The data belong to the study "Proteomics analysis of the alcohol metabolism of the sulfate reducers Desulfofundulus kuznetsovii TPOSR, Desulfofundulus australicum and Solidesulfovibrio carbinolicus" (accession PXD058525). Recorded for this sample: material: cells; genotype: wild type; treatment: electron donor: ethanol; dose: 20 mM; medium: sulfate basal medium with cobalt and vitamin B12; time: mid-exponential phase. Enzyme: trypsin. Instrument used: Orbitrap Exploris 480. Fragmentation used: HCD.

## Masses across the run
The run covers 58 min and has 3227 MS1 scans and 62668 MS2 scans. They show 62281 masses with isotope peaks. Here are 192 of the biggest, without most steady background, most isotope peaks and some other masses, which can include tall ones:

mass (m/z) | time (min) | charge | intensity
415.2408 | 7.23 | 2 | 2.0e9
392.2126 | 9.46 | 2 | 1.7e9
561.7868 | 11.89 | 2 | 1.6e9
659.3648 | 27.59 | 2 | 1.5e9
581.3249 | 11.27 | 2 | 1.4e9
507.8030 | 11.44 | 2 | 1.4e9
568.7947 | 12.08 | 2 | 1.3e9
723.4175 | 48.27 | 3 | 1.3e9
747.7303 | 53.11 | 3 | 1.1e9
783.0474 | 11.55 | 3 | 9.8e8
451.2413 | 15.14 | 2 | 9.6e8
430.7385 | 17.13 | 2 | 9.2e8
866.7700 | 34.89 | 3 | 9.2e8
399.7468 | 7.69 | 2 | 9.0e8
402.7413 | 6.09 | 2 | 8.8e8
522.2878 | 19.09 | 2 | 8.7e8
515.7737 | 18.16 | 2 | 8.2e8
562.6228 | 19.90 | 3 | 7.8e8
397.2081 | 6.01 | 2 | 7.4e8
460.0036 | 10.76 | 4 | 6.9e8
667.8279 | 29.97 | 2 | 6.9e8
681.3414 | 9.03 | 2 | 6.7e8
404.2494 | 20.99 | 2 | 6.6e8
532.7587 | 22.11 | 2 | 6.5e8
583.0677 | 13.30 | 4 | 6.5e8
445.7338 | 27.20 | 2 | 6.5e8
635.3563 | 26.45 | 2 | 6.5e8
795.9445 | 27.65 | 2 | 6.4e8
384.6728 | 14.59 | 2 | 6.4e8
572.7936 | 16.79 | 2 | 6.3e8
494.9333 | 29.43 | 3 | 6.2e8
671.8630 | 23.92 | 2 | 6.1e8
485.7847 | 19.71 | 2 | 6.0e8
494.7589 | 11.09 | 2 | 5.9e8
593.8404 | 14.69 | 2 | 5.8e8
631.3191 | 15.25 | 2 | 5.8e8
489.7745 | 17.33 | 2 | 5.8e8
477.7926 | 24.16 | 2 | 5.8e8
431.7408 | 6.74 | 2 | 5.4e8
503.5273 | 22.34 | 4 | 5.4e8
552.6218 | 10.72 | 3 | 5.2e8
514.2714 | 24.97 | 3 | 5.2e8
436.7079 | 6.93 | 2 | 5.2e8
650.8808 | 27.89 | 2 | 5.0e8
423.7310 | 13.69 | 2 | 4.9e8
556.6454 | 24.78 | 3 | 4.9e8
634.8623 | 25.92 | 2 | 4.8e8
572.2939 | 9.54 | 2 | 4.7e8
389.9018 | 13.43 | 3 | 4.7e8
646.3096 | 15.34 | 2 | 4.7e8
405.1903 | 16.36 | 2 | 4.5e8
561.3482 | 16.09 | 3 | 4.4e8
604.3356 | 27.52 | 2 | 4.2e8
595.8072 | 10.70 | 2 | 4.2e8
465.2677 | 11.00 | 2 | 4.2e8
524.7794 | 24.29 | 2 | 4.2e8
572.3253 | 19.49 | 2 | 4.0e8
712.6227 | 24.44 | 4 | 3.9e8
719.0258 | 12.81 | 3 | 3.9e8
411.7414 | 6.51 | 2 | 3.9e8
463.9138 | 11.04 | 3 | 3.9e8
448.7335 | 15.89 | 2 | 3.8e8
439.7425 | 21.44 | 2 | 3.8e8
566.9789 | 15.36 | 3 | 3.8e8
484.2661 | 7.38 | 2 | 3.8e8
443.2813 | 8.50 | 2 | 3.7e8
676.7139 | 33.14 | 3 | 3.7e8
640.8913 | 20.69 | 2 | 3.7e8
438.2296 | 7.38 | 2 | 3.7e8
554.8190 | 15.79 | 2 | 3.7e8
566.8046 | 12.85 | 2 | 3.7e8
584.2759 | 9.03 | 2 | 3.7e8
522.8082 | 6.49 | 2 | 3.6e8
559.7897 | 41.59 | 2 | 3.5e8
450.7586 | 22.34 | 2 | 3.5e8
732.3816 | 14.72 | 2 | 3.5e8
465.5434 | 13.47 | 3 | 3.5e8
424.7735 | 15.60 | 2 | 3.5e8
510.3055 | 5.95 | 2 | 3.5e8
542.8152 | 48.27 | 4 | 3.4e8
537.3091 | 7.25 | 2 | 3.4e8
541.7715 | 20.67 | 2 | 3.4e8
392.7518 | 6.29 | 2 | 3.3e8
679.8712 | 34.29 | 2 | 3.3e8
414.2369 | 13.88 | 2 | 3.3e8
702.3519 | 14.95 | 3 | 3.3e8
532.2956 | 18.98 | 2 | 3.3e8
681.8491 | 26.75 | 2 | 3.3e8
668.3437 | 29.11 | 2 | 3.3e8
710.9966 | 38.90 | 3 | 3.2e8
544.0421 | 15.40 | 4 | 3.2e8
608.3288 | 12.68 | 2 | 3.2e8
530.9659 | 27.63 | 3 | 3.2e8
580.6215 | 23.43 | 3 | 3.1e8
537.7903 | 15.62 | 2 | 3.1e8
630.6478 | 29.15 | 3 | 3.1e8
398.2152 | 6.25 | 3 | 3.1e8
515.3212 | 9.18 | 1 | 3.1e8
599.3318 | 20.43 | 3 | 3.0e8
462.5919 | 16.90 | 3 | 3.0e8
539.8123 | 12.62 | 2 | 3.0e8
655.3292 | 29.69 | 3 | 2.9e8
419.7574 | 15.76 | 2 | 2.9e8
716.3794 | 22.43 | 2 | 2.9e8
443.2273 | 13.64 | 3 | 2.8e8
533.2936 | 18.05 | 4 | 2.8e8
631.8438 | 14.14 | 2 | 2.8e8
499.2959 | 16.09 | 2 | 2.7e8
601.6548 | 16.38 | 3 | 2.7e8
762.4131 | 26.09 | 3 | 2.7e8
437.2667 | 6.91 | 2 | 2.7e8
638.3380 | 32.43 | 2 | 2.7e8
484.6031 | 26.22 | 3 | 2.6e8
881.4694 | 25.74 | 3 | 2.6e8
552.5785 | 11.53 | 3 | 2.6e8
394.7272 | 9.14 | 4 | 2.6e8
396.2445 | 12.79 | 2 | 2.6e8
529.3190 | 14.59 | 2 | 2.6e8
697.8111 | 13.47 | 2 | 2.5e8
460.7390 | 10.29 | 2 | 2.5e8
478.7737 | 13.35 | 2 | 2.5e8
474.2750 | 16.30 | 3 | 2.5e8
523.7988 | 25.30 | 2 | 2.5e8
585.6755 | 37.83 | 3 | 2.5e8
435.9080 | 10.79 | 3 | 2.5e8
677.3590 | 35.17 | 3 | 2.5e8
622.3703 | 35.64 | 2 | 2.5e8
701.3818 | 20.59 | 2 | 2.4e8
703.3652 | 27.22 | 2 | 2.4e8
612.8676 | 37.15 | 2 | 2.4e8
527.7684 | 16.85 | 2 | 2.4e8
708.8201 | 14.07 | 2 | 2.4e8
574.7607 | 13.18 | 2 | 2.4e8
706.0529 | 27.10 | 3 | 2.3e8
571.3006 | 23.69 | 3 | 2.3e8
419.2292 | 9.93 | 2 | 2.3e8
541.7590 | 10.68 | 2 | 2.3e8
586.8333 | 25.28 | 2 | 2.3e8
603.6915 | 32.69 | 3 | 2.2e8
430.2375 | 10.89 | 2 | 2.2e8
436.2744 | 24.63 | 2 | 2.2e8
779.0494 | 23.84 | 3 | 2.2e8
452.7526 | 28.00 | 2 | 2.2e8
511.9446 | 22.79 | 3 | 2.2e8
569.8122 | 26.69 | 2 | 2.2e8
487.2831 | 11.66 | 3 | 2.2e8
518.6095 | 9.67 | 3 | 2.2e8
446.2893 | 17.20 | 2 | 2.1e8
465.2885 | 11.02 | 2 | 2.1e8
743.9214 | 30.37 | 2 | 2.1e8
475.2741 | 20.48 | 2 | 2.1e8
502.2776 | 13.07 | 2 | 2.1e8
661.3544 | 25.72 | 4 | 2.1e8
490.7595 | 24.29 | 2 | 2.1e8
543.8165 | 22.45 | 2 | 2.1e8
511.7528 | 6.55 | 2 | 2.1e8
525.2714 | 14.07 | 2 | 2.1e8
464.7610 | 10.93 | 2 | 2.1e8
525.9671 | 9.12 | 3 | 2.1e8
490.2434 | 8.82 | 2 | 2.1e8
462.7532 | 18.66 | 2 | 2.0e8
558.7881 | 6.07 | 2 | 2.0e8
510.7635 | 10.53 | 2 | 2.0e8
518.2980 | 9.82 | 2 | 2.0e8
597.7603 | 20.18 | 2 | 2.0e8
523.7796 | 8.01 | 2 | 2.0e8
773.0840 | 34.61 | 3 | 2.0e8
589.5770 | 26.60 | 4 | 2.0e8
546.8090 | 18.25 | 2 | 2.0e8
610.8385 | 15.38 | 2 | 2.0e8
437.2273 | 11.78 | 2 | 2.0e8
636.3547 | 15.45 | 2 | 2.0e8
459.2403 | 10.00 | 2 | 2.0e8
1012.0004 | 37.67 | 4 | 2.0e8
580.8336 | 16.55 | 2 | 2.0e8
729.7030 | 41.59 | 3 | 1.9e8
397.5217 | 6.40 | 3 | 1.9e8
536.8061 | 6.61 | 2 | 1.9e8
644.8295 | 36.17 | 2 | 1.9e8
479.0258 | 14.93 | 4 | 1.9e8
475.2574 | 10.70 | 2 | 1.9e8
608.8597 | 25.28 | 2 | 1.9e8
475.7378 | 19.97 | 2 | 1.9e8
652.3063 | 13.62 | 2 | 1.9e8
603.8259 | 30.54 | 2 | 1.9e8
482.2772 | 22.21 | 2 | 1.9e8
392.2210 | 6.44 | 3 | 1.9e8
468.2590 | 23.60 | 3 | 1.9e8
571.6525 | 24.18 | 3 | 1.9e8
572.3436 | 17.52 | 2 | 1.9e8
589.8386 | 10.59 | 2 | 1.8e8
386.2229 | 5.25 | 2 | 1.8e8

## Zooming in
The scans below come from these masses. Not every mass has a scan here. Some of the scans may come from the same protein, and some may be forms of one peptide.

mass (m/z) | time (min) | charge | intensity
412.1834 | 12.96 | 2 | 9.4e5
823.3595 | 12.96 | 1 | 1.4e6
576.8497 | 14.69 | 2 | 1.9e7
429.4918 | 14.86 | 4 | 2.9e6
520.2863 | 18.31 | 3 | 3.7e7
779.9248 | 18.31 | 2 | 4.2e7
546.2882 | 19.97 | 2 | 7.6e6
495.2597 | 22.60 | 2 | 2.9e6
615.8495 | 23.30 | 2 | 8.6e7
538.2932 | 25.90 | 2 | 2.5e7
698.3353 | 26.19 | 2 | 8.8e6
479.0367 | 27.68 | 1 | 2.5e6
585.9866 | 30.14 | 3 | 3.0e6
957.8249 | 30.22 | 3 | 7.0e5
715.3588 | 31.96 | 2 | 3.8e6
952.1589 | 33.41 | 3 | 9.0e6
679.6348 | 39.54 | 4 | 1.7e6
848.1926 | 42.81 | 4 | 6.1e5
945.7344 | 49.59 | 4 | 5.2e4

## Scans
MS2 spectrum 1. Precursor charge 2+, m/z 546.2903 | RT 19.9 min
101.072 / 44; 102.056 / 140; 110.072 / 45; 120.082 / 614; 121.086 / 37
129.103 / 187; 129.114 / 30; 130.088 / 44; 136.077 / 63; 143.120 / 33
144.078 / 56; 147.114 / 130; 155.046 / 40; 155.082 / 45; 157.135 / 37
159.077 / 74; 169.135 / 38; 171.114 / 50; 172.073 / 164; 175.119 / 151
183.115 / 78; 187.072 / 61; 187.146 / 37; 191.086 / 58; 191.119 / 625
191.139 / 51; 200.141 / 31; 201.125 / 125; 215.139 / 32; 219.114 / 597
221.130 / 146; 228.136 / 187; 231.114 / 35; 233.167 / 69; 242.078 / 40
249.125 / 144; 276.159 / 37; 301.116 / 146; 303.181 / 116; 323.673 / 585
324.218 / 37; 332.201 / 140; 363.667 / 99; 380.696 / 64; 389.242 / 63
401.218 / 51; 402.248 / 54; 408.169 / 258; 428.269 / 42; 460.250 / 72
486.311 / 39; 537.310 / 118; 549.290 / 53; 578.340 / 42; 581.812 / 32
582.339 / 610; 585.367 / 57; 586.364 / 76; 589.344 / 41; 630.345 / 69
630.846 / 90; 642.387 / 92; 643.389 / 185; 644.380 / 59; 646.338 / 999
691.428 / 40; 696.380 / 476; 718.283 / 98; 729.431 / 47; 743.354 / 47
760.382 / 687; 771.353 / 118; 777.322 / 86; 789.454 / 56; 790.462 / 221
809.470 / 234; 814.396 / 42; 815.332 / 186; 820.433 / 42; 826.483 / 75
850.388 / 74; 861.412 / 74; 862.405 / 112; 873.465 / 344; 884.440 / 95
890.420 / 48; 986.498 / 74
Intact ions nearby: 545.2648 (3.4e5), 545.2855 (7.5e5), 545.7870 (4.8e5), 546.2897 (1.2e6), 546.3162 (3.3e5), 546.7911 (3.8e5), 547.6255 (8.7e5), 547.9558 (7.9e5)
Fragment annotation: 175.12 (y1 +R) | 303.18 (y3 +GA) | 402.25 (y4 +V) | 549.29 (y5 +M[Oxidation]) | 646.34 (y6 +P) | 323.67 (y6(2+)) | 760.38 (y7 +N) | 380.70 (y7(2+)) | 873.47 (y8 +I) | 219.11 (b2 +AF) | 332.20 (b3 +I) | 582.34 (y6-CH4SO) | 696.38 (y7-CH4SO) | 743.35 (y7-NH3) | 809.47 (y8-CH4SO) | 191.12 (a2) | 200.14 (int. IN-CO) | 228.14 (int. IN) | 120.08 (F immonium) | 129.11 (R immonium) | 121.09 (F immonium M+1)
Suggested sequence: AFINPM[Oxidation]VGAR
Est. probability: 99%
Next best: none
From: DNA-directed RNA polymerase subunit beta (rpoB, A0A4P6HLU9, Solidesulfovibrio carbinolicus)
Looks chimeric with: NGEFGPVIEK (2+, m/z 545.29): 147.11 (y1) | 172.07 (b2) | 276.16 (y2) | 301.12 (b3) | 389.24 (y3) | 585.37 (y5) | 642.39 (y6) | 789.45 (y7)

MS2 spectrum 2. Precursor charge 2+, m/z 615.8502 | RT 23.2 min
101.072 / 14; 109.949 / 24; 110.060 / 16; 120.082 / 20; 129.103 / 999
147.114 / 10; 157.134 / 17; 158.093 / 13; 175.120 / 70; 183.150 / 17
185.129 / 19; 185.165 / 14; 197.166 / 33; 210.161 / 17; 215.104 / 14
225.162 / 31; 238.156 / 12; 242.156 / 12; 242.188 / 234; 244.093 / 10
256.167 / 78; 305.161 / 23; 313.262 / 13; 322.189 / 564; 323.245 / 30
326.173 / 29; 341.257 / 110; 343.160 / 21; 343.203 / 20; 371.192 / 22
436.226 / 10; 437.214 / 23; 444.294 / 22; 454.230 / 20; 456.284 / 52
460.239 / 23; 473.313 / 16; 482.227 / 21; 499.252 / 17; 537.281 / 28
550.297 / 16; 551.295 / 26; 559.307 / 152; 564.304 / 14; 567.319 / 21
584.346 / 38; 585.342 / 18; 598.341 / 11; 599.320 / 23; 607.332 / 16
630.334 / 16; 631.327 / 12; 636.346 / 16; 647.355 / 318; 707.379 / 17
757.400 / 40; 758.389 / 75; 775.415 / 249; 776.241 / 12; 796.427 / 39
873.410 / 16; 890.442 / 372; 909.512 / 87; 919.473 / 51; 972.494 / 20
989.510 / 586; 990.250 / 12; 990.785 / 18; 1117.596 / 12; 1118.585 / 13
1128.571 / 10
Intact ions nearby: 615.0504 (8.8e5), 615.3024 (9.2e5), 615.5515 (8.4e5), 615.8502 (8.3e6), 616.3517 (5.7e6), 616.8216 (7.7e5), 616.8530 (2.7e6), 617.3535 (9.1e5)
Fragment annotation: 175.12 (y1 +R) | 322.19 (y2 +F) | 437.21 (y3 +D) | 550.30 (y4 +L) | 647.36 (y5 +P) | 775.42 (y6 +Q) | 890.44 (y7 +D) | 989.51 (y8 +V) | 1117.60 (y9 +K) | 559.31 (y9(2+)) | 242.19 (b2 +LK) | 341.26 (b3 +V) | 456.28 (b4 +D) | 584.35 (b5 +Q) | 909.51 (b8 +PLD) | 158.09 (y1-NH3) | 305.16 (y2-NH3) | 630.33 (y5-NH3) | 757.40 (y6-H2O) | 758.39 (y6-NH3) | 873.41 (y7-NH3) | 225.16 (b2-NH3) | 323.25 (b3-H2O) | 567.32 (b5-NH3) | 313.26 (a3) | 607.33 (p-NH3(2+)) | 215.10 (int. VD) | 244.09 (int. DQ) | 326.17 (int. PLD) | 454.23 (int. DQPL) | 101.07 (Q immonium) | 120.08 (F immonium)
Suggested sequence: LKVDQPLDFR
Est. probability: 99%
Next best: none
From: DNA-directed RNA polymerase subunit beta (rpoB, A0A4P6HLU9, Solidesulfovibrio carbinolicus)

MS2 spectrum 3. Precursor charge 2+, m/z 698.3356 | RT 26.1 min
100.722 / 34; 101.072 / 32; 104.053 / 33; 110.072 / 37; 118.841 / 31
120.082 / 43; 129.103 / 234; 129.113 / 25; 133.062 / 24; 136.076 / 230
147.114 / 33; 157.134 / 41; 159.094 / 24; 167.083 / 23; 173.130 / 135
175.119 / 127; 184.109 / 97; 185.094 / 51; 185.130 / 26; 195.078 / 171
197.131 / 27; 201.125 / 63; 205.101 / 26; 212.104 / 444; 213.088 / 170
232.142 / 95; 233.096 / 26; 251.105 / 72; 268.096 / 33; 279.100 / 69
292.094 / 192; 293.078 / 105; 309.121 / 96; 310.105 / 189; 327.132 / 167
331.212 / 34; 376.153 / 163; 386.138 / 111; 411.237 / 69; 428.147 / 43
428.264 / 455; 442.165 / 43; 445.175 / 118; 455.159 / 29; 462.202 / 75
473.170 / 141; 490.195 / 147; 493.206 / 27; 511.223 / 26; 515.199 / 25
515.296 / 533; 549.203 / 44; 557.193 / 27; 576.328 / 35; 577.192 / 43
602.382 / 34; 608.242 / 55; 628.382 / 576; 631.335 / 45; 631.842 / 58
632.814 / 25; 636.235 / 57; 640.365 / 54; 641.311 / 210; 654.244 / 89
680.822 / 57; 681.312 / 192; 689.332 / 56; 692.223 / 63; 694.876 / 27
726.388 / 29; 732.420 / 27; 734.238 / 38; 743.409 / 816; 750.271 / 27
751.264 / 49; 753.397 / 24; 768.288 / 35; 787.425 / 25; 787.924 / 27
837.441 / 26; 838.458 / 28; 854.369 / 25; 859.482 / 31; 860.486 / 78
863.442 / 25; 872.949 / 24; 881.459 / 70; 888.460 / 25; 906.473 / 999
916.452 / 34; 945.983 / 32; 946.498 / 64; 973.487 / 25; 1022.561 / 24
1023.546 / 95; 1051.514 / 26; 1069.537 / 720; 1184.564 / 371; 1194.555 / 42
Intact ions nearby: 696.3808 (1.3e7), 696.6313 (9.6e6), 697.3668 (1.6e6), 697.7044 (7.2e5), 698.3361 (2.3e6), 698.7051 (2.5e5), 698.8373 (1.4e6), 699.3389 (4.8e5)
Fragment annotation: 175.12 (y1 +R) | 232.14 (y2 +G) | 331.21 (y3 +V) | 428.26 (y4 +P) | 515.30 (y5 +S) | 628.38 (y6 +L) | 743.41 (y7 +D) | 906.47 (y8 +Y) | 1069.54 (y9 +Y) | 1184.56 (y10 +D) | 641.31 (y11(2+) +P) | 212.10 (b2 +NP) | 327.13 (b3 +D) | 490.20 (b4 +Y) | 768.29 (b6 +YD) | 411.24 (y4-NH3) | 726.39 (y7-NH3) | 888.46 (y8-H2O) | 195.08 (b2-NH3) | 309.12 (b3-H2O) | 310.11 (b3-NH3) | 473.17 (b4-NH3) | 636.24 (b5-NH3) | 750.27 (b6-H2O) | 751.26 (b6-NH3) | 184.11 (a2) | 462.20 (a4) | 689.33 (p-H2O(2+)) | 167.08 (int. SP-H2O) | 173.13 (int. LS-CO) | 185.09 (int. SP) | 197.13 (int. PV) | 201.13 (int. LS) | 213.09 (int. PD) | 251.11 (int. DY-CO) | 279.10 (int. DY) | 376.15 (int. PDY) | 442.17 (int. DYY) | 557.19 (int. DYYD) | 654.24 (int. PDYYD) | 129.11 (R immonium) | 136.08 (Y immonium)
Suggested sequence: NPDYYDLSPVGR
Est. probability: 99%
Next best: none
From: DNA-directed RNA polymerase subunit beta (rpoB, A0A4P6HLU9, Solidesulfovibrio carbinolicus)

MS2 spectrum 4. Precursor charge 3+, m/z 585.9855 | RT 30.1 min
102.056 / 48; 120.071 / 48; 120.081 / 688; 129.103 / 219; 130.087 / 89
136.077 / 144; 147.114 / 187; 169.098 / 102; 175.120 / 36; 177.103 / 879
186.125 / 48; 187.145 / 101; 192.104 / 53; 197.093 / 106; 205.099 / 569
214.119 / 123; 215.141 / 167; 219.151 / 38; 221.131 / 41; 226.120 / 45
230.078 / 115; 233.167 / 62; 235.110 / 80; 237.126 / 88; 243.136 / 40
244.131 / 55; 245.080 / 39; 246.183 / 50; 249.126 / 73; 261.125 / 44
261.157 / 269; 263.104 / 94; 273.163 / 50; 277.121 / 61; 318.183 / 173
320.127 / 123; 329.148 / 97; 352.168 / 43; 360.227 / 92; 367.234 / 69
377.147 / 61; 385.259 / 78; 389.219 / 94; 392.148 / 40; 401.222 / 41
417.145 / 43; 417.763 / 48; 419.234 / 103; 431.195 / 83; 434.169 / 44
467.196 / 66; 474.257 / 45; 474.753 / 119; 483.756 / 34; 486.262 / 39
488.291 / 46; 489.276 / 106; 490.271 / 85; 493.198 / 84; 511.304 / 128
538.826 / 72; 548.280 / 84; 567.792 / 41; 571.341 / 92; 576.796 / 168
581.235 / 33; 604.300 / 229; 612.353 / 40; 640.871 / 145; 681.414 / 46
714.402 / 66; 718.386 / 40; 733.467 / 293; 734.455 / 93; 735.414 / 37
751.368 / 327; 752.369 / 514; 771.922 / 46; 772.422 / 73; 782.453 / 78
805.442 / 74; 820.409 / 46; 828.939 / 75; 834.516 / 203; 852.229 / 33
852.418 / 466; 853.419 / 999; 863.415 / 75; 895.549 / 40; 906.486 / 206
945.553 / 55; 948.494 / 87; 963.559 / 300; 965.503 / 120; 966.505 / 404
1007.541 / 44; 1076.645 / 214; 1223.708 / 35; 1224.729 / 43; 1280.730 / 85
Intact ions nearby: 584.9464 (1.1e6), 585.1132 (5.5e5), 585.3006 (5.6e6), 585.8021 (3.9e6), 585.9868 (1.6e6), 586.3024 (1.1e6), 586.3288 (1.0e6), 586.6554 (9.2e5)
Fragment annotation: 147.11 (y1 +K) | 246.18 (y2 +V) | 733.47 (y6) | 367.23 (y6(2+)) | 834.52 (y7 +T) | 417.76 (y7(2+)) | 963.56 (y8 +E) | 1076.65 (y9 +I) | 538.83 (y9(2+)) | 1223.71 (y10 +F) | 612.35 (y10(2+)) | 1280.73 (y11 +G) | 640.87 (y11(2+)) | 714.40 (y12(2+) +F) | 771.92 (y13(2+) +D) | 828.94 (y14(2+) +N) | 214.12 (b2 +VN) | 329.15 (b3 +D) | 129.10 (y1-H2O) | 130.09 (y1-NH3) | 945.55 (y8-H2O) | 197.09 (b2-NH3) | 186.13 (a2) | 320.13 (int. DFG) | 352.17 (int. FGF) | 377.15 (int. NDF) | 389.22 (int. PYK) | 434.17 (int. NDFG) | 467.20 (int. DFGF) | 488.29 (int. PYKV) | 490.27 (int. TPYK) | 102.06 (E immonium) | 120.08 (F immonium) | 136.08 (Y immonium) | 772.42 (y13(2+) M+1)
Suggested sequence: VNDFGFIETPYKVVK
Est. probability: 99%
Next best: none
From: DNA-directed RNA polymerase subunit beta (rpoB, A0A4P6HLU9, Solidesulfovibrio carbinolicus)
Looks chimeric with: GFLTFDEVNK (2+, m/z 585.30): 205.10 (b2) | 261.16 (y2) | 318.18 (b3) | 360.23 (y3) | 419.23 (b4) | 604.30 (y5) | 751.37 (y6) | 852.42 (y7) | 965.50 (y8)

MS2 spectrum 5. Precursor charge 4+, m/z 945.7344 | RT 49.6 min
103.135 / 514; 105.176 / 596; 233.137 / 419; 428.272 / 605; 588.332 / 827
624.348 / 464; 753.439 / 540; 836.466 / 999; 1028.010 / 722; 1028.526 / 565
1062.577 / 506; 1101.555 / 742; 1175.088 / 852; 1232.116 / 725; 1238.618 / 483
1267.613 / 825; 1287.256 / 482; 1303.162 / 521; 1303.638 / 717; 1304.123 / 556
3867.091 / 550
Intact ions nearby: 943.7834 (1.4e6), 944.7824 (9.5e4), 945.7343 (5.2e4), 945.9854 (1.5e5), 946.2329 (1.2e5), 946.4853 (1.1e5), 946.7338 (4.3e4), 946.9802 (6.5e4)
Fragment annotation: 428.27 (y4) | 1028.01 (y17(2+)) | 1101.56 (y18(2+) +F) | 1175.09 (y19(2+) +F) | 1232.12 (y20(2+) +N) | 1267.61 (y21(2+) +A) | 1303.16 (y22(2+) +A) | 836.47 (b8) | 1062.58 (b10 +PE) | 588.33 (b11(2+) +I)
Suggested sequence: LRPSSPPTPEIAANFFENLFRNPDYYDLSPVGR
Est. probability: 60%
Next best: none
From: DNA-directed RNA polymerase subunit beta (rpoB, A0A4P6HLU9, Solidesulfovibrio carbinolicus), if the peptide is right

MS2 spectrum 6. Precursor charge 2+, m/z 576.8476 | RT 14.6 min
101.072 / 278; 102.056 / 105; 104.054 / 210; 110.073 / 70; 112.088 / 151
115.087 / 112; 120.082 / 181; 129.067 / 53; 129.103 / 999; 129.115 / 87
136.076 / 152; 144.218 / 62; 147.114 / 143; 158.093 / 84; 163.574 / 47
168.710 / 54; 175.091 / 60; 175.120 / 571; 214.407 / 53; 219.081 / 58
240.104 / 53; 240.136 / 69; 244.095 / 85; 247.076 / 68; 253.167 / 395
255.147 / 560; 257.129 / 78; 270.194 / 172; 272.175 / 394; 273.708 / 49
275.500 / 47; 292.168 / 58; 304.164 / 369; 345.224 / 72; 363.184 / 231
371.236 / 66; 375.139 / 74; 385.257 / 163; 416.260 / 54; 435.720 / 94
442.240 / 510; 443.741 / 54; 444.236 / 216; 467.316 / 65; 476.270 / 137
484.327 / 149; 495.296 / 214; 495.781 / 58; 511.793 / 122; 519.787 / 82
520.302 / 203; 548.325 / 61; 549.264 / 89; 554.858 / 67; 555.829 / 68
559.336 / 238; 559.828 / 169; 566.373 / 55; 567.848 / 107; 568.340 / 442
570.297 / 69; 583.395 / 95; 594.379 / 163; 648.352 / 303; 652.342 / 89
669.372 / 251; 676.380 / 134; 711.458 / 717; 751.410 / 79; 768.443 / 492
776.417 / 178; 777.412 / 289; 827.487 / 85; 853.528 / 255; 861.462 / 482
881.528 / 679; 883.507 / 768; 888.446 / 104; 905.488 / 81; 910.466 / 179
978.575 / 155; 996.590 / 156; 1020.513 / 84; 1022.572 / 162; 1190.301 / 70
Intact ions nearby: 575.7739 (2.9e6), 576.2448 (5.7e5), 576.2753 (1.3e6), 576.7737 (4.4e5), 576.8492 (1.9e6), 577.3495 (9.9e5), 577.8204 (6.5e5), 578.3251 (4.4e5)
Fragment annotation: 175.12 (y1 +R) | 272.18 (y2 +P) | 385.26 (y3 +I) | 484.33 (y4 +V) | 583.40 (y5 +V) | 711.46 (y6 +Q) | 883.51 (y8 +GD) | 520.30 (y9(2+) +R) | 270.19 (b2 +IR) | 442.24 (b4 +GD) | 570.30 (b5 +Q) | 669.37 (b6 +V) | 768.44 (b7 +V) | 881.53 (b8 +I) | 978.58 (b9 +P) | 158.09 (y1-NH3) | 255.15 (y2-NH3) | 566.37 (y5-NH3) | 1022.57 (y9-NH3) | 511.79 (y9-NH3(2+)) | 253.17 (b2-NH3) | 652.34 (b6-NH3) | 751.41 (b7-NH3) | 853.53 (a8) | 567.85 (p-H2O(2+)) | 568.34 (p-NH3(2+)) | 244.10 (int. DQ) | 101.07 (Q immonium) | 112.09 (R-NH3 immonium) | 129.12 (R immonium)
Suggested sequence: IRGDQVVIPR
Est. probability: 99%
Next best: none
From: DNA-directed RNA polymerase subunit beta (rpoB, A0A4P6HLU9, Solidesulfovibrio carbinolicus)
Looks chimeric with: MDQQATIGMR (2+, m/z 575.78): 247.08 (b2) | 363.18 (y3) | 476.27 (y4) | 648.35 (y6) | 776.42 (y7)

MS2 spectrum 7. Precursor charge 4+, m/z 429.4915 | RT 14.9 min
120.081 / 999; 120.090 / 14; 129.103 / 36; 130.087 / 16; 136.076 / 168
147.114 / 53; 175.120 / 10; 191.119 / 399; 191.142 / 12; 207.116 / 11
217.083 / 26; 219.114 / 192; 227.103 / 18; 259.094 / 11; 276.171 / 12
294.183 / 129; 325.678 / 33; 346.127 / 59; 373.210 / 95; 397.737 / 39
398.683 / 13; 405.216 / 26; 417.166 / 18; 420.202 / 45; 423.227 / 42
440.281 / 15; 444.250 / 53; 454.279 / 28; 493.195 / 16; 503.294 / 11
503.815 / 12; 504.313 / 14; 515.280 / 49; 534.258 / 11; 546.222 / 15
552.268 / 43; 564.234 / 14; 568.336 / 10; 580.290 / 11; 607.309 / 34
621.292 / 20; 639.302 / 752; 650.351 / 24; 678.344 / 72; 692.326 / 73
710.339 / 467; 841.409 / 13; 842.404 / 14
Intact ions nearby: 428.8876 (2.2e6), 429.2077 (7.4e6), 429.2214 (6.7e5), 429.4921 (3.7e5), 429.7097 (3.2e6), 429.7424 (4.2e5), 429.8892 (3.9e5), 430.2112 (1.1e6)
Fragment annotation: 175.12 (y1 +R) | 580.29 (y4 +NQY) | 397.74 (b7(2+)) | 454.28 (b8(2+) +L) | 503.82 (b9(2+) +V) | 568.34 (b10(2+) +E) | 120.08 (b2-NH3(2+)) | 136.08 (Y immonium) | 504.31 (b9(2+) M+1)
Suggested sequence: RVRPVGELVENQYR
Est. probability: 90%
Next best: none
From: DNA-directed RNA polymerase subunit beta (rpoB, A0A4P6HLU9, Solidesulfovibrio carbinolicus)
Looks chimeric with: IRGMGYYAPEK (3+, m/z 428.89): 147.11 (y1) | 373.21 (y3) | 444.25 (y4) | 515.28 (b5) | 607.31 (y5) | 678.34 (b6) | 841.41 (b7)

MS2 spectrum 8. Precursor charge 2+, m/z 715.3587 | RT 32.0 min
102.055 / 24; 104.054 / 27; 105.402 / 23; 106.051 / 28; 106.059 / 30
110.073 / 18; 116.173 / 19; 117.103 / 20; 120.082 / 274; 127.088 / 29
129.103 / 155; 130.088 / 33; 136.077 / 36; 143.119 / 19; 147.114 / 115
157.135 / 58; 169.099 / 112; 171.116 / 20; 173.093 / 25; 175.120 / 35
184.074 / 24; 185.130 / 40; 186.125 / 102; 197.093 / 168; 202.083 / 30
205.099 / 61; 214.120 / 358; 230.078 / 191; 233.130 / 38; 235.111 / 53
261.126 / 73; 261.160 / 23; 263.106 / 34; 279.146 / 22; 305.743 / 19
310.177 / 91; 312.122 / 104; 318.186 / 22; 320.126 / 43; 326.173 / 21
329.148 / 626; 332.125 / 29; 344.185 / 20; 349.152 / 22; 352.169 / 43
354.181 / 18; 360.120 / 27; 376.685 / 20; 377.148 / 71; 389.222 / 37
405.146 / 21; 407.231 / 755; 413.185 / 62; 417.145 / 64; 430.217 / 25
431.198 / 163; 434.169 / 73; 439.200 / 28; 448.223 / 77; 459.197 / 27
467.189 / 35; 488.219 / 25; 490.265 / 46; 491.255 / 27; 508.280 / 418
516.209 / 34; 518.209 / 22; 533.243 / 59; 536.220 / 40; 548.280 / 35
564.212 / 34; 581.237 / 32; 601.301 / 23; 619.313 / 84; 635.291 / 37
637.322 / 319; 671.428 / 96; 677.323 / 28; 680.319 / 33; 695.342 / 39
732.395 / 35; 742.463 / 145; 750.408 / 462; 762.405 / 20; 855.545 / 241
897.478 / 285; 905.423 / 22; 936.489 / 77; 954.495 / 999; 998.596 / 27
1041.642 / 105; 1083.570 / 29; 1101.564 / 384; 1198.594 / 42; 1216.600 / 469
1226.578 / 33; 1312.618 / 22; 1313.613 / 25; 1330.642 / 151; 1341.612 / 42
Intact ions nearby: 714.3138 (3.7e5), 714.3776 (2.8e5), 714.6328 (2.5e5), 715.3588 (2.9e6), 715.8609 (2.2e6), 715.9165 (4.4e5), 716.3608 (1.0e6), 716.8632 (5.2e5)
Relative to scan 4, this peptide measures about 326.23 Da lighter. The peaks in common include that scan's b2, b3 and y1. Shifted by that mass: that scan's y6 to 407.23 (y3 here), y7 to 508.28 (y4 here), y8 to 637.32 (y5 here), y9 to 750.41 (y6 here), y10 to 897.48 (y7 here).
Fragment annotation: 147.11 (y1 +K) | 310.18 (y2 +Y) | 407.23 (y3 +P) | 508.28 (y4 +T) | 637.32 (y5 +E) | 750.41 (y6 +I) | 897.48 (y7 +F) | 954.50 (y8 +G) | 1101.56 (y9 +F) | 1216.60 (y10 +D) | 1330.64 (y11 +N) | 214.12 (b2 +VN) | 329.15 (b3 +D) | 533.24 (b5 +FG) | 129.10 (y1-H2O) | 130.09 (y1-NH3) | 389.22 (y3-H2O) | 490.27 (y4-H2O) | 491.26 (y4-NH3) | 619.31 (y5-H2O) | 732.40 (y6-H2O) | 936.49 (y8-H2O) | 1198.59 (y10-H2O) | 1312.62 (y11-H2O) | 1313.61 (y11-NH3) | 197.09 (b2-NH3) | 312.12 (b3-NH3) | 516.21 (b5-NH3) | 186.13 (a2) | 202.08 (int. ND-CO) | 230.08 (int. ND) | 233.13 (int. PY-CO) | 235.11 (int. DF-CO) | 261.13 (int. PY) | 261.16 (int. FI) | 263.11 (int. DF) | 318.19 (int. GFI) | 320.13 (int. DFG) | 326.17 (int. IET-H2O) | 344.19 (int. IET) | 352.17 (int. FGF) | 377.15 (int. NDF) | 434.17 (int. NDFG) | 102.06 (E immonium) | 120.08 (F immonium) | 136.08 (Y immonium)
Suggested sequence: VNDFGFIETPYK
Est. probability: 99%
Next best: none
From: DNA-directed RNA polymerase subunit beta (rpoB, A0A4P6HLU9, Solidesulfovibrio carbinolicus)
Looks chimeric with: FGGQSVLAGNILVR (2+, m/z 715.91): 175.12 (y1) | 205.10 (b2) | 671.43 (y6) | 742.46 (y7) | 855.55 (y8) | 1041.64 (y10)

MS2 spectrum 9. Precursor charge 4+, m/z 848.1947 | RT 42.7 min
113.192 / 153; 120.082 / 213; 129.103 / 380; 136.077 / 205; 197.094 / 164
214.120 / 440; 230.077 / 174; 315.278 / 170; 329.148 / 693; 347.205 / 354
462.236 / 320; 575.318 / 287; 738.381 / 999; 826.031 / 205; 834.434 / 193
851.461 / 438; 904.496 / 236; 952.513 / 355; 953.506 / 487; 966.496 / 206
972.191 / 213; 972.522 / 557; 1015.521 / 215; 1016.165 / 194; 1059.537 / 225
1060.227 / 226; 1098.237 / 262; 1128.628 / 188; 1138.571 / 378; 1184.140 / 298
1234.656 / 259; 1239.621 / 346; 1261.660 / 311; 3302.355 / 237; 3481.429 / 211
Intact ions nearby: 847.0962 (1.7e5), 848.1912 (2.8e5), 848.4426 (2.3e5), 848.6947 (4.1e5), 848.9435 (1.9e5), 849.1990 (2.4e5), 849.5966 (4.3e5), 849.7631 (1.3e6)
Relative to scan 4, this peptide measures about 1633.82 Da heavier. Shared peaks include that scan's b2 and b3. Moved by the same mass, divided by the ion's charge: that scan's y6(2+) to 1184.14 (y21(2+) here), y7(2+) to 1234.66 (y22(2+) here).
Fragment annotation: 347.21 (y3 +ATR) | 462.24 (y4 +D) | 575.32 (y5 +L) | 738.38 (y6 +Y) | 851.46 (y7 +I) | 952.51 (y8 +T) | 1138.57 (y10 +GE) | 1239.62 (y11 +T) | 1184.14 (y21(2+)) | 1234.66 (y22(2+) +T) | 972.19 (y26(3+)) | 1059.54 (y28(3+) +DF) | 214.12 (b2 +VN) | 329.15 (b3 +D) | 834.43 (y7-NH3) | 197.09 (b2-NH3) | 230.08 (int. ND) | 120.08 (F immonium) | 136.08 (Y immonium) | 972.52 (y26(3+) M+1)
Suggested sequence: VNDFGFIETPYKVVKDGQLTGETIYLDATR
Est. probability: 90%
Next best: none
From: DNA-directed RNA polymerase subunit beta (rpoB, A0A4P6HLU9, Solidesulfovibrio carbinolicus)

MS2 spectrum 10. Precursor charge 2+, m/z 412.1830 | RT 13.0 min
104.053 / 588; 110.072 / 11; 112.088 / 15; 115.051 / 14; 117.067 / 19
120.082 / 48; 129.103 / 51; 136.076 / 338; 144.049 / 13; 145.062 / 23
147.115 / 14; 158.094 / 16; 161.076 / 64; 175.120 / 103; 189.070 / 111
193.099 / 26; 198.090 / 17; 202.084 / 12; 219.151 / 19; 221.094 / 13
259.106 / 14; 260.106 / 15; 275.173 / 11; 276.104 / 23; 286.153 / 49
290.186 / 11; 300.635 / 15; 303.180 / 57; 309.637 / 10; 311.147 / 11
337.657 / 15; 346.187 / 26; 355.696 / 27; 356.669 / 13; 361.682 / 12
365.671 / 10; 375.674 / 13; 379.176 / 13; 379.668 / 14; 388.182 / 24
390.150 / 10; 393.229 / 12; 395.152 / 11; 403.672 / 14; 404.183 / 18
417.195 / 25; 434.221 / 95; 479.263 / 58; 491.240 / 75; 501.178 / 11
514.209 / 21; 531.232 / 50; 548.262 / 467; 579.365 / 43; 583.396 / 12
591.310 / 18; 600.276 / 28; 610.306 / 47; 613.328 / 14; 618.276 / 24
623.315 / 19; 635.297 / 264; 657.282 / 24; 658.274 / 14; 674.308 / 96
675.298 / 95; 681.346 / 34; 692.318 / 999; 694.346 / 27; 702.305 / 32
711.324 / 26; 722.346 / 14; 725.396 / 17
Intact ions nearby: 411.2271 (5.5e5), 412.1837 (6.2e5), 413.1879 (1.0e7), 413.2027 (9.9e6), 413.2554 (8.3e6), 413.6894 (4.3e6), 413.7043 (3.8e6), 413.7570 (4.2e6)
Fragment annotation: 175.12 (y1 +R) | 303.18 (y2 +Q) | 434.22 (y3 +M) | 548.26 (y4 +N) | 635.30 (y5 +S) | 692.32 (y6 +G) | 189.07 (b2 +MG) | 276.10 (b3 +S) | 390.15 (b4 +N) | 158.09 (y1-NH3) | 286.15 (y2-NH3) | 417.20 (y3-NH3) | 531.23 (y4-NH3) | 618.28 (y5-NH3) | 309.64 (y5-NH3(2+)) | 674.31 (y6-H2O) | 675.30 (y6-NH3) | 337.66 (y6-H2O(2+)) | 161.08 (a2) | 403.67 (p-NH3(2+)) | 117.07 (int. GS-CO) | 145.06 (int. GS) | 202.08 (int. SN) | 259.11 (int. GSN) | 260.11 (int. MQ) | 104.05 (M immonium) | 112.09 (R-NH3 immonium)
Suggested sequence: MGSNMQR
Est. probability: 99%
Next best: none
From: DNA-directed RNA polymerase subunit beta (rpoB, A0A4P6HLU9, Solidesulfovibrio carbinolicus)

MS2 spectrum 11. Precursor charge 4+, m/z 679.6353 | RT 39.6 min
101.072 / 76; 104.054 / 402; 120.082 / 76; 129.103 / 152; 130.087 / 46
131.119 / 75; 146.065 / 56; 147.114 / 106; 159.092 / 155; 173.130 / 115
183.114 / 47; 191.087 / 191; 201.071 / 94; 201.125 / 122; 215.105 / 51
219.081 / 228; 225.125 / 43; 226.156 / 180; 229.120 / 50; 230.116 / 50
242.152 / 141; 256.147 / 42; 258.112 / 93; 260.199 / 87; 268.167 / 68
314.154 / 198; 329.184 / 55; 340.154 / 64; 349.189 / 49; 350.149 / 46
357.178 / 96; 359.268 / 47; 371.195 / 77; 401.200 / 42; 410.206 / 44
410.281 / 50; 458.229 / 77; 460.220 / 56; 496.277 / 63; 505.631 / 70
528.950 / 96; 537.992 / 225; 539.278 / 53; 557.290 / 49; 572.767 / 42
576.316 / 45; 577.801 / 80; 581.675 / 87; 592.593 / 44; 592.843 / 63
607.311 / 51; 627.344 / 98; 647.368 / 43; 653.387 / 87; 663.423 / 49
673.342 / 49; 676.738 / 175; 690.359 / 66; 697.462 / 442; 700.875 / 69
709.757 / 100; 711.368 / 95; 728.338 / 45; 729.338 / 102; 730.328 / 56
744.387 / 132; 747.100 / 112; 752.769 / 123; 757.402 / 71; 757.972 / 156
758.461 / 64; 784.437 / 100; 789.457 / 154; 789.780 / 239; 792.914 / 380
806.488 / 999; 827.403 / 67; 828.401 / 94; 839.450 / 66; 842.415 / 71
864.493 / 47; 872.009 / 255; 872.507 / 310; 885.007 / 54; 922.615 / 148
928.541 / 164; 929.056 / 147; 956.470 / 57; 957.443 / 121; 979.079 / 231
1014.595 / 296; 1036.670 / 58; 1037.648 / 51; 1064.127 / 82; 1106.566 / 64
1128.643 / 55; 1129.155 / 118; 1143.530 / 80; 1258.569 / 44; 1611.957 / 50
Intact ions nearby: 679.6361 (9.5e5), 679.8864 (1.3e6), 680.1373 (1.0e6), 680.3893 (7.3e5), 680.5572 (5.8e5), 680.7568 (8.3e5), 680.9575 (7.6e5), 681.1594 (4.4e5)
Fragment annotation: 147.11 (y1 +K) | 260.20 (y2 +L) | 359.27 (y3 +V) | 697.46 (y7) | 922.62 (y9 +PK) | 1036.67 (y10 +N) | 757.97 (y14(2+)) | 1611.96 (y15 +P) | 806.49 (y15(2+)) | 537.99 (y15(3+)) | 872.01 (y16(2+) +M) | 581.68 (y16(3+)) | 928.54 (y17(2+) +L) | 979.08 (y18(2+) +T) | 1014.60 (y19(2+) +A) | 676.74 (y19(3+)) | 1064.13 (y20(2+) +V) | 709.76 (y20(3+)) | 1128.64 (y21(2+) +E) | 752.77 (y21(3+)) | 219.08 (b2 +MS) | 460.22 (b4 +LQ) | 129.10 (y1-H2O) | 130.09 (y1-NH3) | 201.07 (b2-H2O) | 314.15 (b3-H2O) | 842.42 (b8-H2O) | 956.47 (b9-NH3) | 191.09 (a2) | 173.13 (int. SL-CO) | 183.11 (int. SL-H2O) | 201.13 (int. SL) | 226.16 (int. PK) | 229.12 (int. EV) | 230.12 (int. QE-CO) | 242.15 (int. LQ) | 258.11 (int. QE) | 268.17 (int. PVA) | 329.18 (int. SLQ) | 350.15 (int. PHD) | 357.18 (int. QEV) | 371.20 (int. LQE) | 458.23 (int. SLQE) | 576.32 (int. PHDLI) | 690.36 (int. PHDLIN) | 101.07 (Q immonium) | 104.05 (M immonium) | 872.51 (y16(2+) M+1)
Suggested sequence: MSLQEVATLMPHDLINPKPVAAVLK
Est. probability: 99%
Next best: none
From: DNA-directed RNA polymerase subunit beta (rpoB, A0A4P6HLU9, Solidesulfovibrio carbinolicus)

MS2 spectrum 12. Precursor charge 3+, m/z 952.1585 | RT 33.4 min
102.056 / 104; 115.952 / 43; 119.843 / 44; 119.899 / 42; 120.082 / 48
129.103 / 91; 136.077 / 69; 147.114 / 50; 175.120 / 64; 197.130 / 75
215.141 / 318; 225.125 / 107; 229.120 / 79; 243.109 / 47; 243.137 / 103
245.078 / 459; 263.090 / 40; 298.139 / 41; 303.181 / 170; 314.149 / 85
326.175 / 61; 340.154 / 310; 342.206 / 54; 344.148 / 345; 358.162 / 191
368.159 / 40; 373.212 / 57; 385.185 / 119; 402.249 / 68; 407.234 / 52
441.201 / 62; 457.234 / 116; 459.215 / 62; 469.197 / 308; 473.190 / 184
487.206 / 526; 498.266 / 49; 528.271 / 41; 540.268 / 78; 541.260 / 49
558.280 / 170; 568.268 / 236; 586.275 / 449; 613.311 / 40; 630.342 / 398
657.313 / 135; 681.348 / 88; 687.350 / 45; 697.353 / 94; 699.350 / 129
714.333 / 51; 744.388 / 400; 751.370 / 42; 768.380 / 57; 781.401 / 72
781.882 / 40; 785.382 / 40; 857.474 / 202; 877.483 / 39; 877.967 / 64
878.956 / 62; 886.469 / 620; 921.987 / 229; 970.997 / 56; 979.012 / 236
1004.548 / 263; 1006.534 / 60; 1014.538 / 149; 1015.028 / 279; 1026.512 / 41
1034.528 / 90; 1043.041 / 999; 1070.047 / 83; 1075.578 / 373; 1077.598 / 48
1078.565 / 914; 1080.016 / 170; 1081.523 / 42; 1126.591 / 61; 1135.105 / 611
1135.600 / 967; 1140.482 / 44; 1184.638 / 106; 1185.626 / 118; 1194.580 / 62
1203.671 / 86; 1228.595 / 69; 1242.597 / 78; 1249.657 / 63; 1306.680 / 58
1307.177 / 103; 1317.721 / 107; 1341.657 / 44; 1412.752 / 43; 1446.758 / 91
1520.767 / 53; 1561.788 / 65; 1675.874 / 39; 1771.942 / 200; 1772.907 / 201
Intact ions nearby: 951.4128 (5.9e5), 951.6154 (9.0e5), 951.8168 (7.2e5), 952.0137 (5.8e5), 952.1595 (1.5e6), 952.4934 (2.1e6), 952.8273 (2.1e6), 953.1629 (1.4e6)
Compared with scan 1, the neutral mass is about 1762.89 Da heavier. Recurring here: scan 1's y1, y3 and y4.
Fragment annotation: 175.12 (y1 +R) | 303.18 (y3 +GA) | 402.25 (y4 +V) | 630.34 (y6 +PM) | 744.39 (y7 +N) | 857.47 (y8 +I) | 1004.55 (y9 +F) | 1075.58 (y10 +A) | 1203.67 (y11 +K) | 1317.72 (y12 +N) | 1446.76 (y13 +E) | 1561.79 (y14 +D) | 781.40 (y14(2+)) | 1771.94 (y16 +PL) | 886.47 (y16(2+)) | 921.99 (y17(2+) +A) | 979.01 (y18(2+) +N) | 1014.54 (y19(2+) +A) | 1043.04 (y20(2+) +G) | 1078.57 (y21(2+) +A) | 1135.11 (y22(2+) +I) | 1184.64 (y23(2+) +V) | 1306.68 (y25(2+) +DE) | 243.14 (b2 +EI) | 358.16 (b3 +D) | 487.21 (b4 +E) | 586.28 (b5 +V) | 699.35 (b6 +I) | 613.31 (y6-NH3) | 877.97 (y16-NH3(2+)) | 1034.53 (y20-NH3(2+)) | 1070.05 (y21-NH3(2+)) | 1126.59 (y22-NH3(2+)) | 225.13 (b2-H2O) | 340.15 (b3-H2O) | 469.20 (b4-H2O) | 568.27 (b5-H2O) | 681.35 (b6-H2O) | 102.06 (a1) | 215.14 (a2) | 459.22 (a4) | 558.28 (a5) | 229.12 (int. ID) | 243.11 (int. GAN) | 245.08 (int. DE) | 314.15 (int. AGAN) | 326.18 (int. PLD) | 342.21 (int. EVI) | 344.15 (int. DEV) | 457.23 (int. IDEV) | 697.35 (int. PLDENK) | 120.08 (F immonium) | 1135.60 (y22(2+) M+1) | 1307.18 (y25(2+) M+1)
Suggested sequence: EIDEVIAGANAPLDENKAFINPMVGAR
Est. probability: 99%
Next best: none
From: DNA-directed RNA polymerase subunit beta (rpoB, A0A4P6HLU9, Solidesulfovibrio carbinolicus)

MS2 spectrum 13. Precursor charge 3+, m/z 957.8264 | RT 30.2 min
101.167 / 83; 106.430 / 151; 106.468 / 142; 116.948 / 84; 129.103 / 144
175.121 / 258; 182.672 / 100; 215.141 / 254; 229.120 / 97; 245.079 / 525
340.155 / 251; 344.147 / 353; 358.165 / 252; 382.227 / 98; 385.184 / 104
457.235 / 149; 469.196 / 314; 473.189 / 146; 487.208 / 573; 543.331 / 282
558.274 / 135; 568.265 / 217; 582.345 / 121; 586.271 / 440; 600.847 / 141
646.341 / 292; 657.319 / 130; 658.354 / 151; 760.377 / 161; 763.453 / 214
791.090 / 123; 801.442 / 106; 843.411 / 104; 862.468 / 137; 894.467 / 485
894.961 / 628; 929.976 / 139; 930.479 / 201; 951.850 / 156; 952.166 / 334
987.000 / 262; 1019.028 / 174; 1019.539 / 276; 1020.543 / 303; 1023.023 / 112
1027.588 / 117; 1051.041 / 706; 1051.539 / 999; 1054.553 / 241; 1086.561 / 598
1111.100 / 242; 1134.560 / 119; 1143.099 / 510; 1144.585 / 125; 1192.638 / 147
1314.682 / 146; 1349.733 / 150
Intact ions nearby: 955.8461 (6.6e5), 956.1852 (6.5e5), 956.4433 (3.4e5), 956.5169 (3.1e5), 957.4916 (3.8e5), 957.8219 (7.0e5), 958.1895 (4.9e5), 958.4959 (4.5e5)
Fragment annotation: 175.12 (y1 +R) | 646.34 (y6) | 760.38 (y7 +N) | 1020.54 (y9 +FI) | 894.47 (y16(2+)) | 929.98 (y17(2+) +A) | 987.00 (y18(2+) +N) | 1051.04 (y20(2+) +GA) | 1086.56 (y21(2+) +A) | 1143.10 (y22(2+) +I) | 1192.64 (y23(2+) +V) | 1314.68 (y25(2+) +DE) | 358.17 (b3 +EID) | 487.21 (b4 +E) | 586.27 (b5 +V) | 582.35 (y6-CH4SO) | 862.47 (y16-CH4SO(2+)) | 1054.55 (y21-CH4SO(2+)) | 1111.10 (y22-CH4SO(2+)) | 340.16 (b3-H2O) | 469.20 (b4-H2O) | 568.27 (b5-H2O) | 215.14 (a2) | 229.12 (int. ID) | 245.08 (int. DE) | 344.15 (int. DEV) | 457.24 (int. IDEV) | 894.96 (y16(2+) M+1) | 930.48 (y17(2+) M+1) | 1051.54 (y20(2+) M+1)
Suggested sequence: EIDEVIAGANAPLDENKAFINPM[Oxidation]VGAR via the M+1 peak
Est. probability: 90%
Next best: EIDEVIAGANAPLDENKAFINP[Oxidation]MVGAR via the M+1 peak, probability 5%
Same sequence; the site is what is uncertain.
From: DNA-directed RNA polymerase subunit beta (rpoB, A0A4P6HLU9, Solidesulfovibrio carbinolicus)

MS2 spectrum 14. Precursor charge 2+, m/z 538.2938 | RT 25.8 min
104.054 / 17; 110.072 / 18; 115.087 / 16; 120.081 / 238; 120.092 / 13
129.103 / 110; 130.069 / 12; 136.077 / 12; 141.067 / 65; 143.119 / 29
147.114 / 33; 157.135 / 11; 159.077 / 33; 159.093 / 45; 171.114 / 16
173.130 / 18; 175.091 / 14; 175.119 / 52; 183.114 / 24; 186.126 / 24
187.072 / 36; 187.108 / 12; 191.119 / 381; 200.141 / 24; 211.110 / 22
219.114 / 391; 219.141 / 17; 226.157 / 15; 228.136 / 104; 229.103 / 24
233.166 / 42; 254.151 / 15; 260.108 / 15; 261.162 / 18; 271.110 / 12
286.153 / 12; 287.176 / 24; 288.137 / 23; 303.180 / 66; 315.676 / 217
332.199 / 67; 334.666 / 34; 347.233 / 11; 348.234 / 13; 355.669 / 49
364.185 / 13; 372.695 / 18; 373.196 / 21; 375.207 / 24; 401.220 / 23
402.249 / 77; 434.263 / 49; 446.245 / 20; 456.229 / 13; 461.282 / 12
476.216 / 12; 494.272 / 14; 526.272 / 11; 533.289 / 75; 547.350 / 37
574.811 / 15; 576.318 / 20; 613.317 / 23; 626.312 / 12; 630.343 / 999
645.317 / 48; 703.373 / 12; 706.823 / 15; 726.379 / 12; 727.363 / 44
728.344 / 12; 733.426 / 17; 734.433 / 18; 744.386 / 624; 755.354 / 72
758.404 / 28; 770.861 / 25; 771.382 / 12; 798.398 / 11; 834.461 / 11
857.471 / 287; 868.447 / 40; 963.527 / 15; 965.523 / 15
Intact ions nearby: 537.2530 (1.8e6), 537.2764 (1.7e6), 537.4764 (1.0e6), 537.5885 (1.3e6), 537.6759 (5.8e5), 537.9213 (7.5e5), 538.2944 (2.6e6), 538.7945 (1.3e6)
Compared with scan 1, the neutral mass is about 15.99 Da lighter. Shared peaks include scan 1's b2, b3, y1, y3 and y4. Shifted by that mass, divided by the ion's charge: scan 1's y5 to 533.29, y6 to 630.34, y6(2+) to 315.68, y7 to 744.39, y7(2+) to 372.70.
Fragment annotation: 175.12 (y1 +R) | 303.18 (y3 +GA) | 402.25 (y4 +V) | 533.29 (y5 +M) | 630.34 (y6 +P) | 315.68 (y6(2+)) | 744.39 (y7 +N) | 372.70 (y7(2+)) | 857.47 (y8 +I) | 219.11 (b2 +AF) | 332.20 (b3 +I) | 446.25 (b4 +N) | 286.15 (y3-NH3) | 613.32 (y6-NH3) | 727.36 (y7-NH3) | 364.19 (y7-NH3(2+)) | 526.27 (b5-NH3) | 191.12 (a2) | 200.14 (int. IN-CO) | 228.14 (int. IN) | 229.10 (int. PM) | 233.17 (int. FI-CO) | 261.16 (int. FI) | 288.14 (int. MVG) | 375.21 (int. FIN) | 456.23 (int. INPM) | 104.05 (M immonium) | 120.08 (F immonium)
Suggested sequence: AFINPMVGAR
Est. probability: 99%
Next best: none
From: DNA-directed RNA polymerase subunit beta (rpoB, A0A4P6HLU9, Solidesulfovibrio carbinolicus)

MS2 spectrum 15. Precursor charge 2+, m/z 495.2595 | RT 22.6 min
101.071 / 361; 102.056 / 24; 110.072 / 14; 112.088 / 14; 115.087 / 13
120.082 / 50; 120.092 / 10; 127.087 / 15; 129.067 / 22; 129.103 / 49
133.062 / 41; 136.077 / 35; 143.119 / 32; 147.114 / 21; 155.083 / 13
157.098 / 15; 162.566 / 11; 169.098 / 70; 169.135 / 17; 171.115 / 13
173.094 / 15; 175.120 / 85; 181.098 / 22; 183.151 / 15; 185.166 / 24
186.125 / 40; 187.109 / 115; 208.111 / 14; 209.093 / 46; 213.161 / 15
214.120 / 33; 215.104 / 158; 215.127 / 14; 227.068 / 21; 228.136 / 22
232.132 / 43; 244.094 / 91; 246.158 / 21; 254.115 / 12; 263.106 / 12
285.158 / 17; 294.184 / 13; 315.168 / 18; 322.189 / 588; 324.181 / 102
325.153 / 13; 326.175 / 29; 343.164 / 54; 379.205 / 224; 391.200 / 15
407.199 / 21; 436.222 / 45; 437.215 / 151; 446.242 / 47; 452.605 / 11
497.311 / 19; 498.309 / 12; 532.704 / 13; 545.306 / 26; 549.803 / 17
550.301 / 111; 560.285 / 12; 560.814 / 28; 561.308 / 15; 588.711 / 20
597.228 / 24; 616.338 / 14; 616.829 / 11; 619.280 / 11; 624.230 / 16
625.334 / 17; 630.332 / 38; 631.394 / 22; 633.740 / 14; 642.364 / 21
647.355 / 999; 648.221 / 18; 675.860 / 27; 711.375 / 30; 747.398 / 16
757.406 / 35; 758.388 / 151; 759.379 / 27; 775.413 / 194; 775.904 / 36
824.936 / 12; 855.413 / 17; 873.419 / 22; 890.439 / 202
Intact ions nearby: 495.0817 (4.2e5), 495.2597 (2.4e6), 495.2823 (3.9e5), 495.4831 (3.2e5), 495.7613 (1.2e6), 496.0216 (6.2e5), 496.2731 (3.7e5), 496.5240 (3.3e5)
Compared with scan 2, this peptide measures about 241.18 Da lighter. Recurring here: that scan's y1, y2, y3, y4, y5, y6 and y7. Shifted by that mass: scan 2's b4 to 215.10 (b2 here), b5 to 343.16 (b3 here).
Fragment annotation: 175.12 (y1 +R) | 322.19 (y2 +F) | 437.22 (y3 +D) | 550.30 (y4 +L) | 647.36 (y5 +P) | 324.18 (y5(2+)) | 775.41 (y6 +Q) | 890.44 (y7 +D) | 215.10 (b2 +VD) | 343.16 (b3 +Q) | 630.33 (y5-NH3) | 757.41 (y6-H2O) | 758.39 (y6-NH3) | 379.21 (y6-H2O(2+)) | 873.42 (y7-NH3) | 325.15 (b3-H2O) | 187.11 (a2) | 315.17 (a3) | 244.09 (int. DQ) | 263.11 (int. DF) | 326.18 (int. PLD) | 101.07 (Q immonium) | 112.09 (R-NH3 immonium) | 120.08 (F immonium)
Suggested sequence: VDQPLDFR
Est. probability: 99%
Next best: none
From: DNA-directed RNA polymerase subunit beta (rpoB, A0A4P6HLU9, Solidesulfovibrio carbinolicus)

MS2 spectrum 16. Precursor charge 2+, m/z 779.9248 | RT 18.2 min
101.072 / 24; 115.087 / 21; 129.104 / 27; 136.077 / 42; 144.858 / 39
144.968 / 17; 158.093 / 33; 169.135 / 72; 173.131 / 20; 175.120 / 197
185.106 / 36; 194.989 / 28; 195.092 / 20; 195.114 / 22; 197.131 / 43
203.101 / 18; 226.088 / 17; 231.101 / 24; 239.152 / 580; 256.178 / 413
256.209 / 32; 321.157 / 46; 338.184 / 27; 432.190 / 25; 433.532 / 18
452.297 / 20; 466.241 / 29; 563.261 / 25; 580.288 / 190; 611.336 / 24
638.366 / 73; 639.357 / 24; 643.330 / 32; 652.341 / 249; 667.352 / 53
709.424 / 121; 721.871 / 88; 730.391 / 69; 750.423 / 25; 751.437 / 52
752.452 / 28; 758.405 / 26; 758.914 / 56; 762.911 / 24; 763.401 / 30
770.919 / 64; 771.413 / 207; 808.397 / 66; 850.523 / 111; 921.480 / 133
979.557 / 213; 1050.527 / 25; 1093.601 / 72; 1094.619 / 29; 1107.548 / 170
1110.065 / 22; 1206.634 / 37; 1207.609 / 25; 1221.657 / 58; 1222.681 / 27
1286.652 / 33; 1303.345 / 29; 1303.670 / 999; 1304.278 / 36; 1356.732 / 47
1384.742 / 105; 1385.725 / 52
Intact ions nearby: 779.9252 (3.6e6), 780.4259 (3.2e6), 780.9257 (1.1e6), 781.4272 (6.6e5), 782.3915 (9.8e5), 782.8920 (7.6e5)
Fragment annotation: 175.12 (y1 +R) | 338.18 (y2 +Y) | 466.24 (y3 +Q) | 580.29 (y4 +N) | 808.40 (y6 +VE) | 921.48 (y7 +L) | 1050.53 (y8 +E) | 1107.55 (y9 +G) | 1206.63 (y10 +V) | 1303.67 (y11 +P) | 652.34 (y11(2+)) | 730.39 (y12(2+) +R) | 256.18 (b2 +VR) | 452.30 (b4 +PV) | 638.37 (b6 +GE) | 751.44 (b7 +L) | 850.52 (b8 +V) | 979.56 (b9 +E) | 1093.60 (b10 +N) | 1221.66 (b11 +Q) | 611.34 (b11(2+)) | 1384.74 (b12 +Y) | 158.09 (y1-NH3) | 321.16 (y2-NH3) | 563.26 (y4-NH3) | 1286.65 (y11-NH3) | 643.33 (y11-H2O(2+)) | 721.87 (y12-NH3(2+)) | 239.15 (b2-NH3) | 1356.73 (a12) | 770.92 (p-H2O(2+)) | 771.41 (p-NH3(2+)) | 169.14 (int. PV-CO) | 197.13 (int. PV) | 101.07 (Q immonium) | 136.08 (Y immonium)
Suggested sequence: VRPVGELVENQYR
Est. probability: 99%
Next best: none
From: DNA-directed RNA polymerase subunit beta (rpoB, A0A4P6HLU9, Solidesulfovibrio carbinolicus)

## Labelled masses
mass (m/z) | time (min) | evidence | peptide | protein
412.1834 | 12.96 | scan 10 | MGSNMQR | rpoB
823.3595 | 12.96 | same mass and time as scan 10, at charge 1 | MGSNMQR | rpoB
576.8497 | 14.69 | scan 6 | IRGDQVVIPR | rpoB
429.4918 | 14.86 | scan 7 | RVRPVGELVENQYR | rpoB
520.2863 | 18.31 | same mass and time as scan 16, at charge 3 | VRPVGELVENQYR | rpoB
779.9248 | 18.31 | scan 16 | VRPVGELVENQYR | rpoB
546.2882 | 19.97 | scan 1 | AFINPM[Oxidation]VGAR | rpoB
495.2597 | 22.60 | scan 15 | VDQPLDFR | rpoB
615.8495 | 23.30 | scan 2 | LKVDQPLDFR | rpoB
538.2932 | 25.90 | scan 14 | AFINPMVGAR | rpoB
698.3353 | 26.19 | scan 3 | NPDYYDLSPVGR | rpoB
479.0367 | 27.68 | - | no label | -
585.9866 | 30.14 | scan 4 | VNDFGFIETPYKVVK | rpoB
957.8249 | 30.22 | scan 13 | EIDEVIAGANAPLDENKAFINPM[Oxidation]VGAR via the M+1 peak (site uncertain) | rpoB
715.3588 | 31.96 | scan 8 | VNDFGFIETPYK | rpoB
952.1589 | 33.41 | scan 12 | EIDEVIAGANAPLDENKAFINPMVGAR | rpoB
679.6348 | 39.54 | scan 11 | MSLQEVATLMPHDLINPKPVAAVLK | rpoB
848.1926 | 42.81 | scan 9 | VNDFGFIETPYKVVKDGQLTGETIYLDATR | rpoB
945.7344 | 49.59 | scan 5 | LRPSSPPTPEIAANFFENLFRNPDYYDLSPVGR (uncertain) | rpoB, if the peptide is right

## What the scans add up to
- Scans 1, 2, 3, 4, 6, 7, 8, 9, 10, 11, 12, 13, 14, 15 and 16: 13 peptides of DNA-directed RNA polymerase subunit beta (rpoB, A0A4P6HLU9, Solidesulfovibrio carbinolicus). These scans cover residues 391-402, 409-418, 452-465, 479-503, 581-647 and 681-687 of its 1369 residues. Scan 5 may belong here too.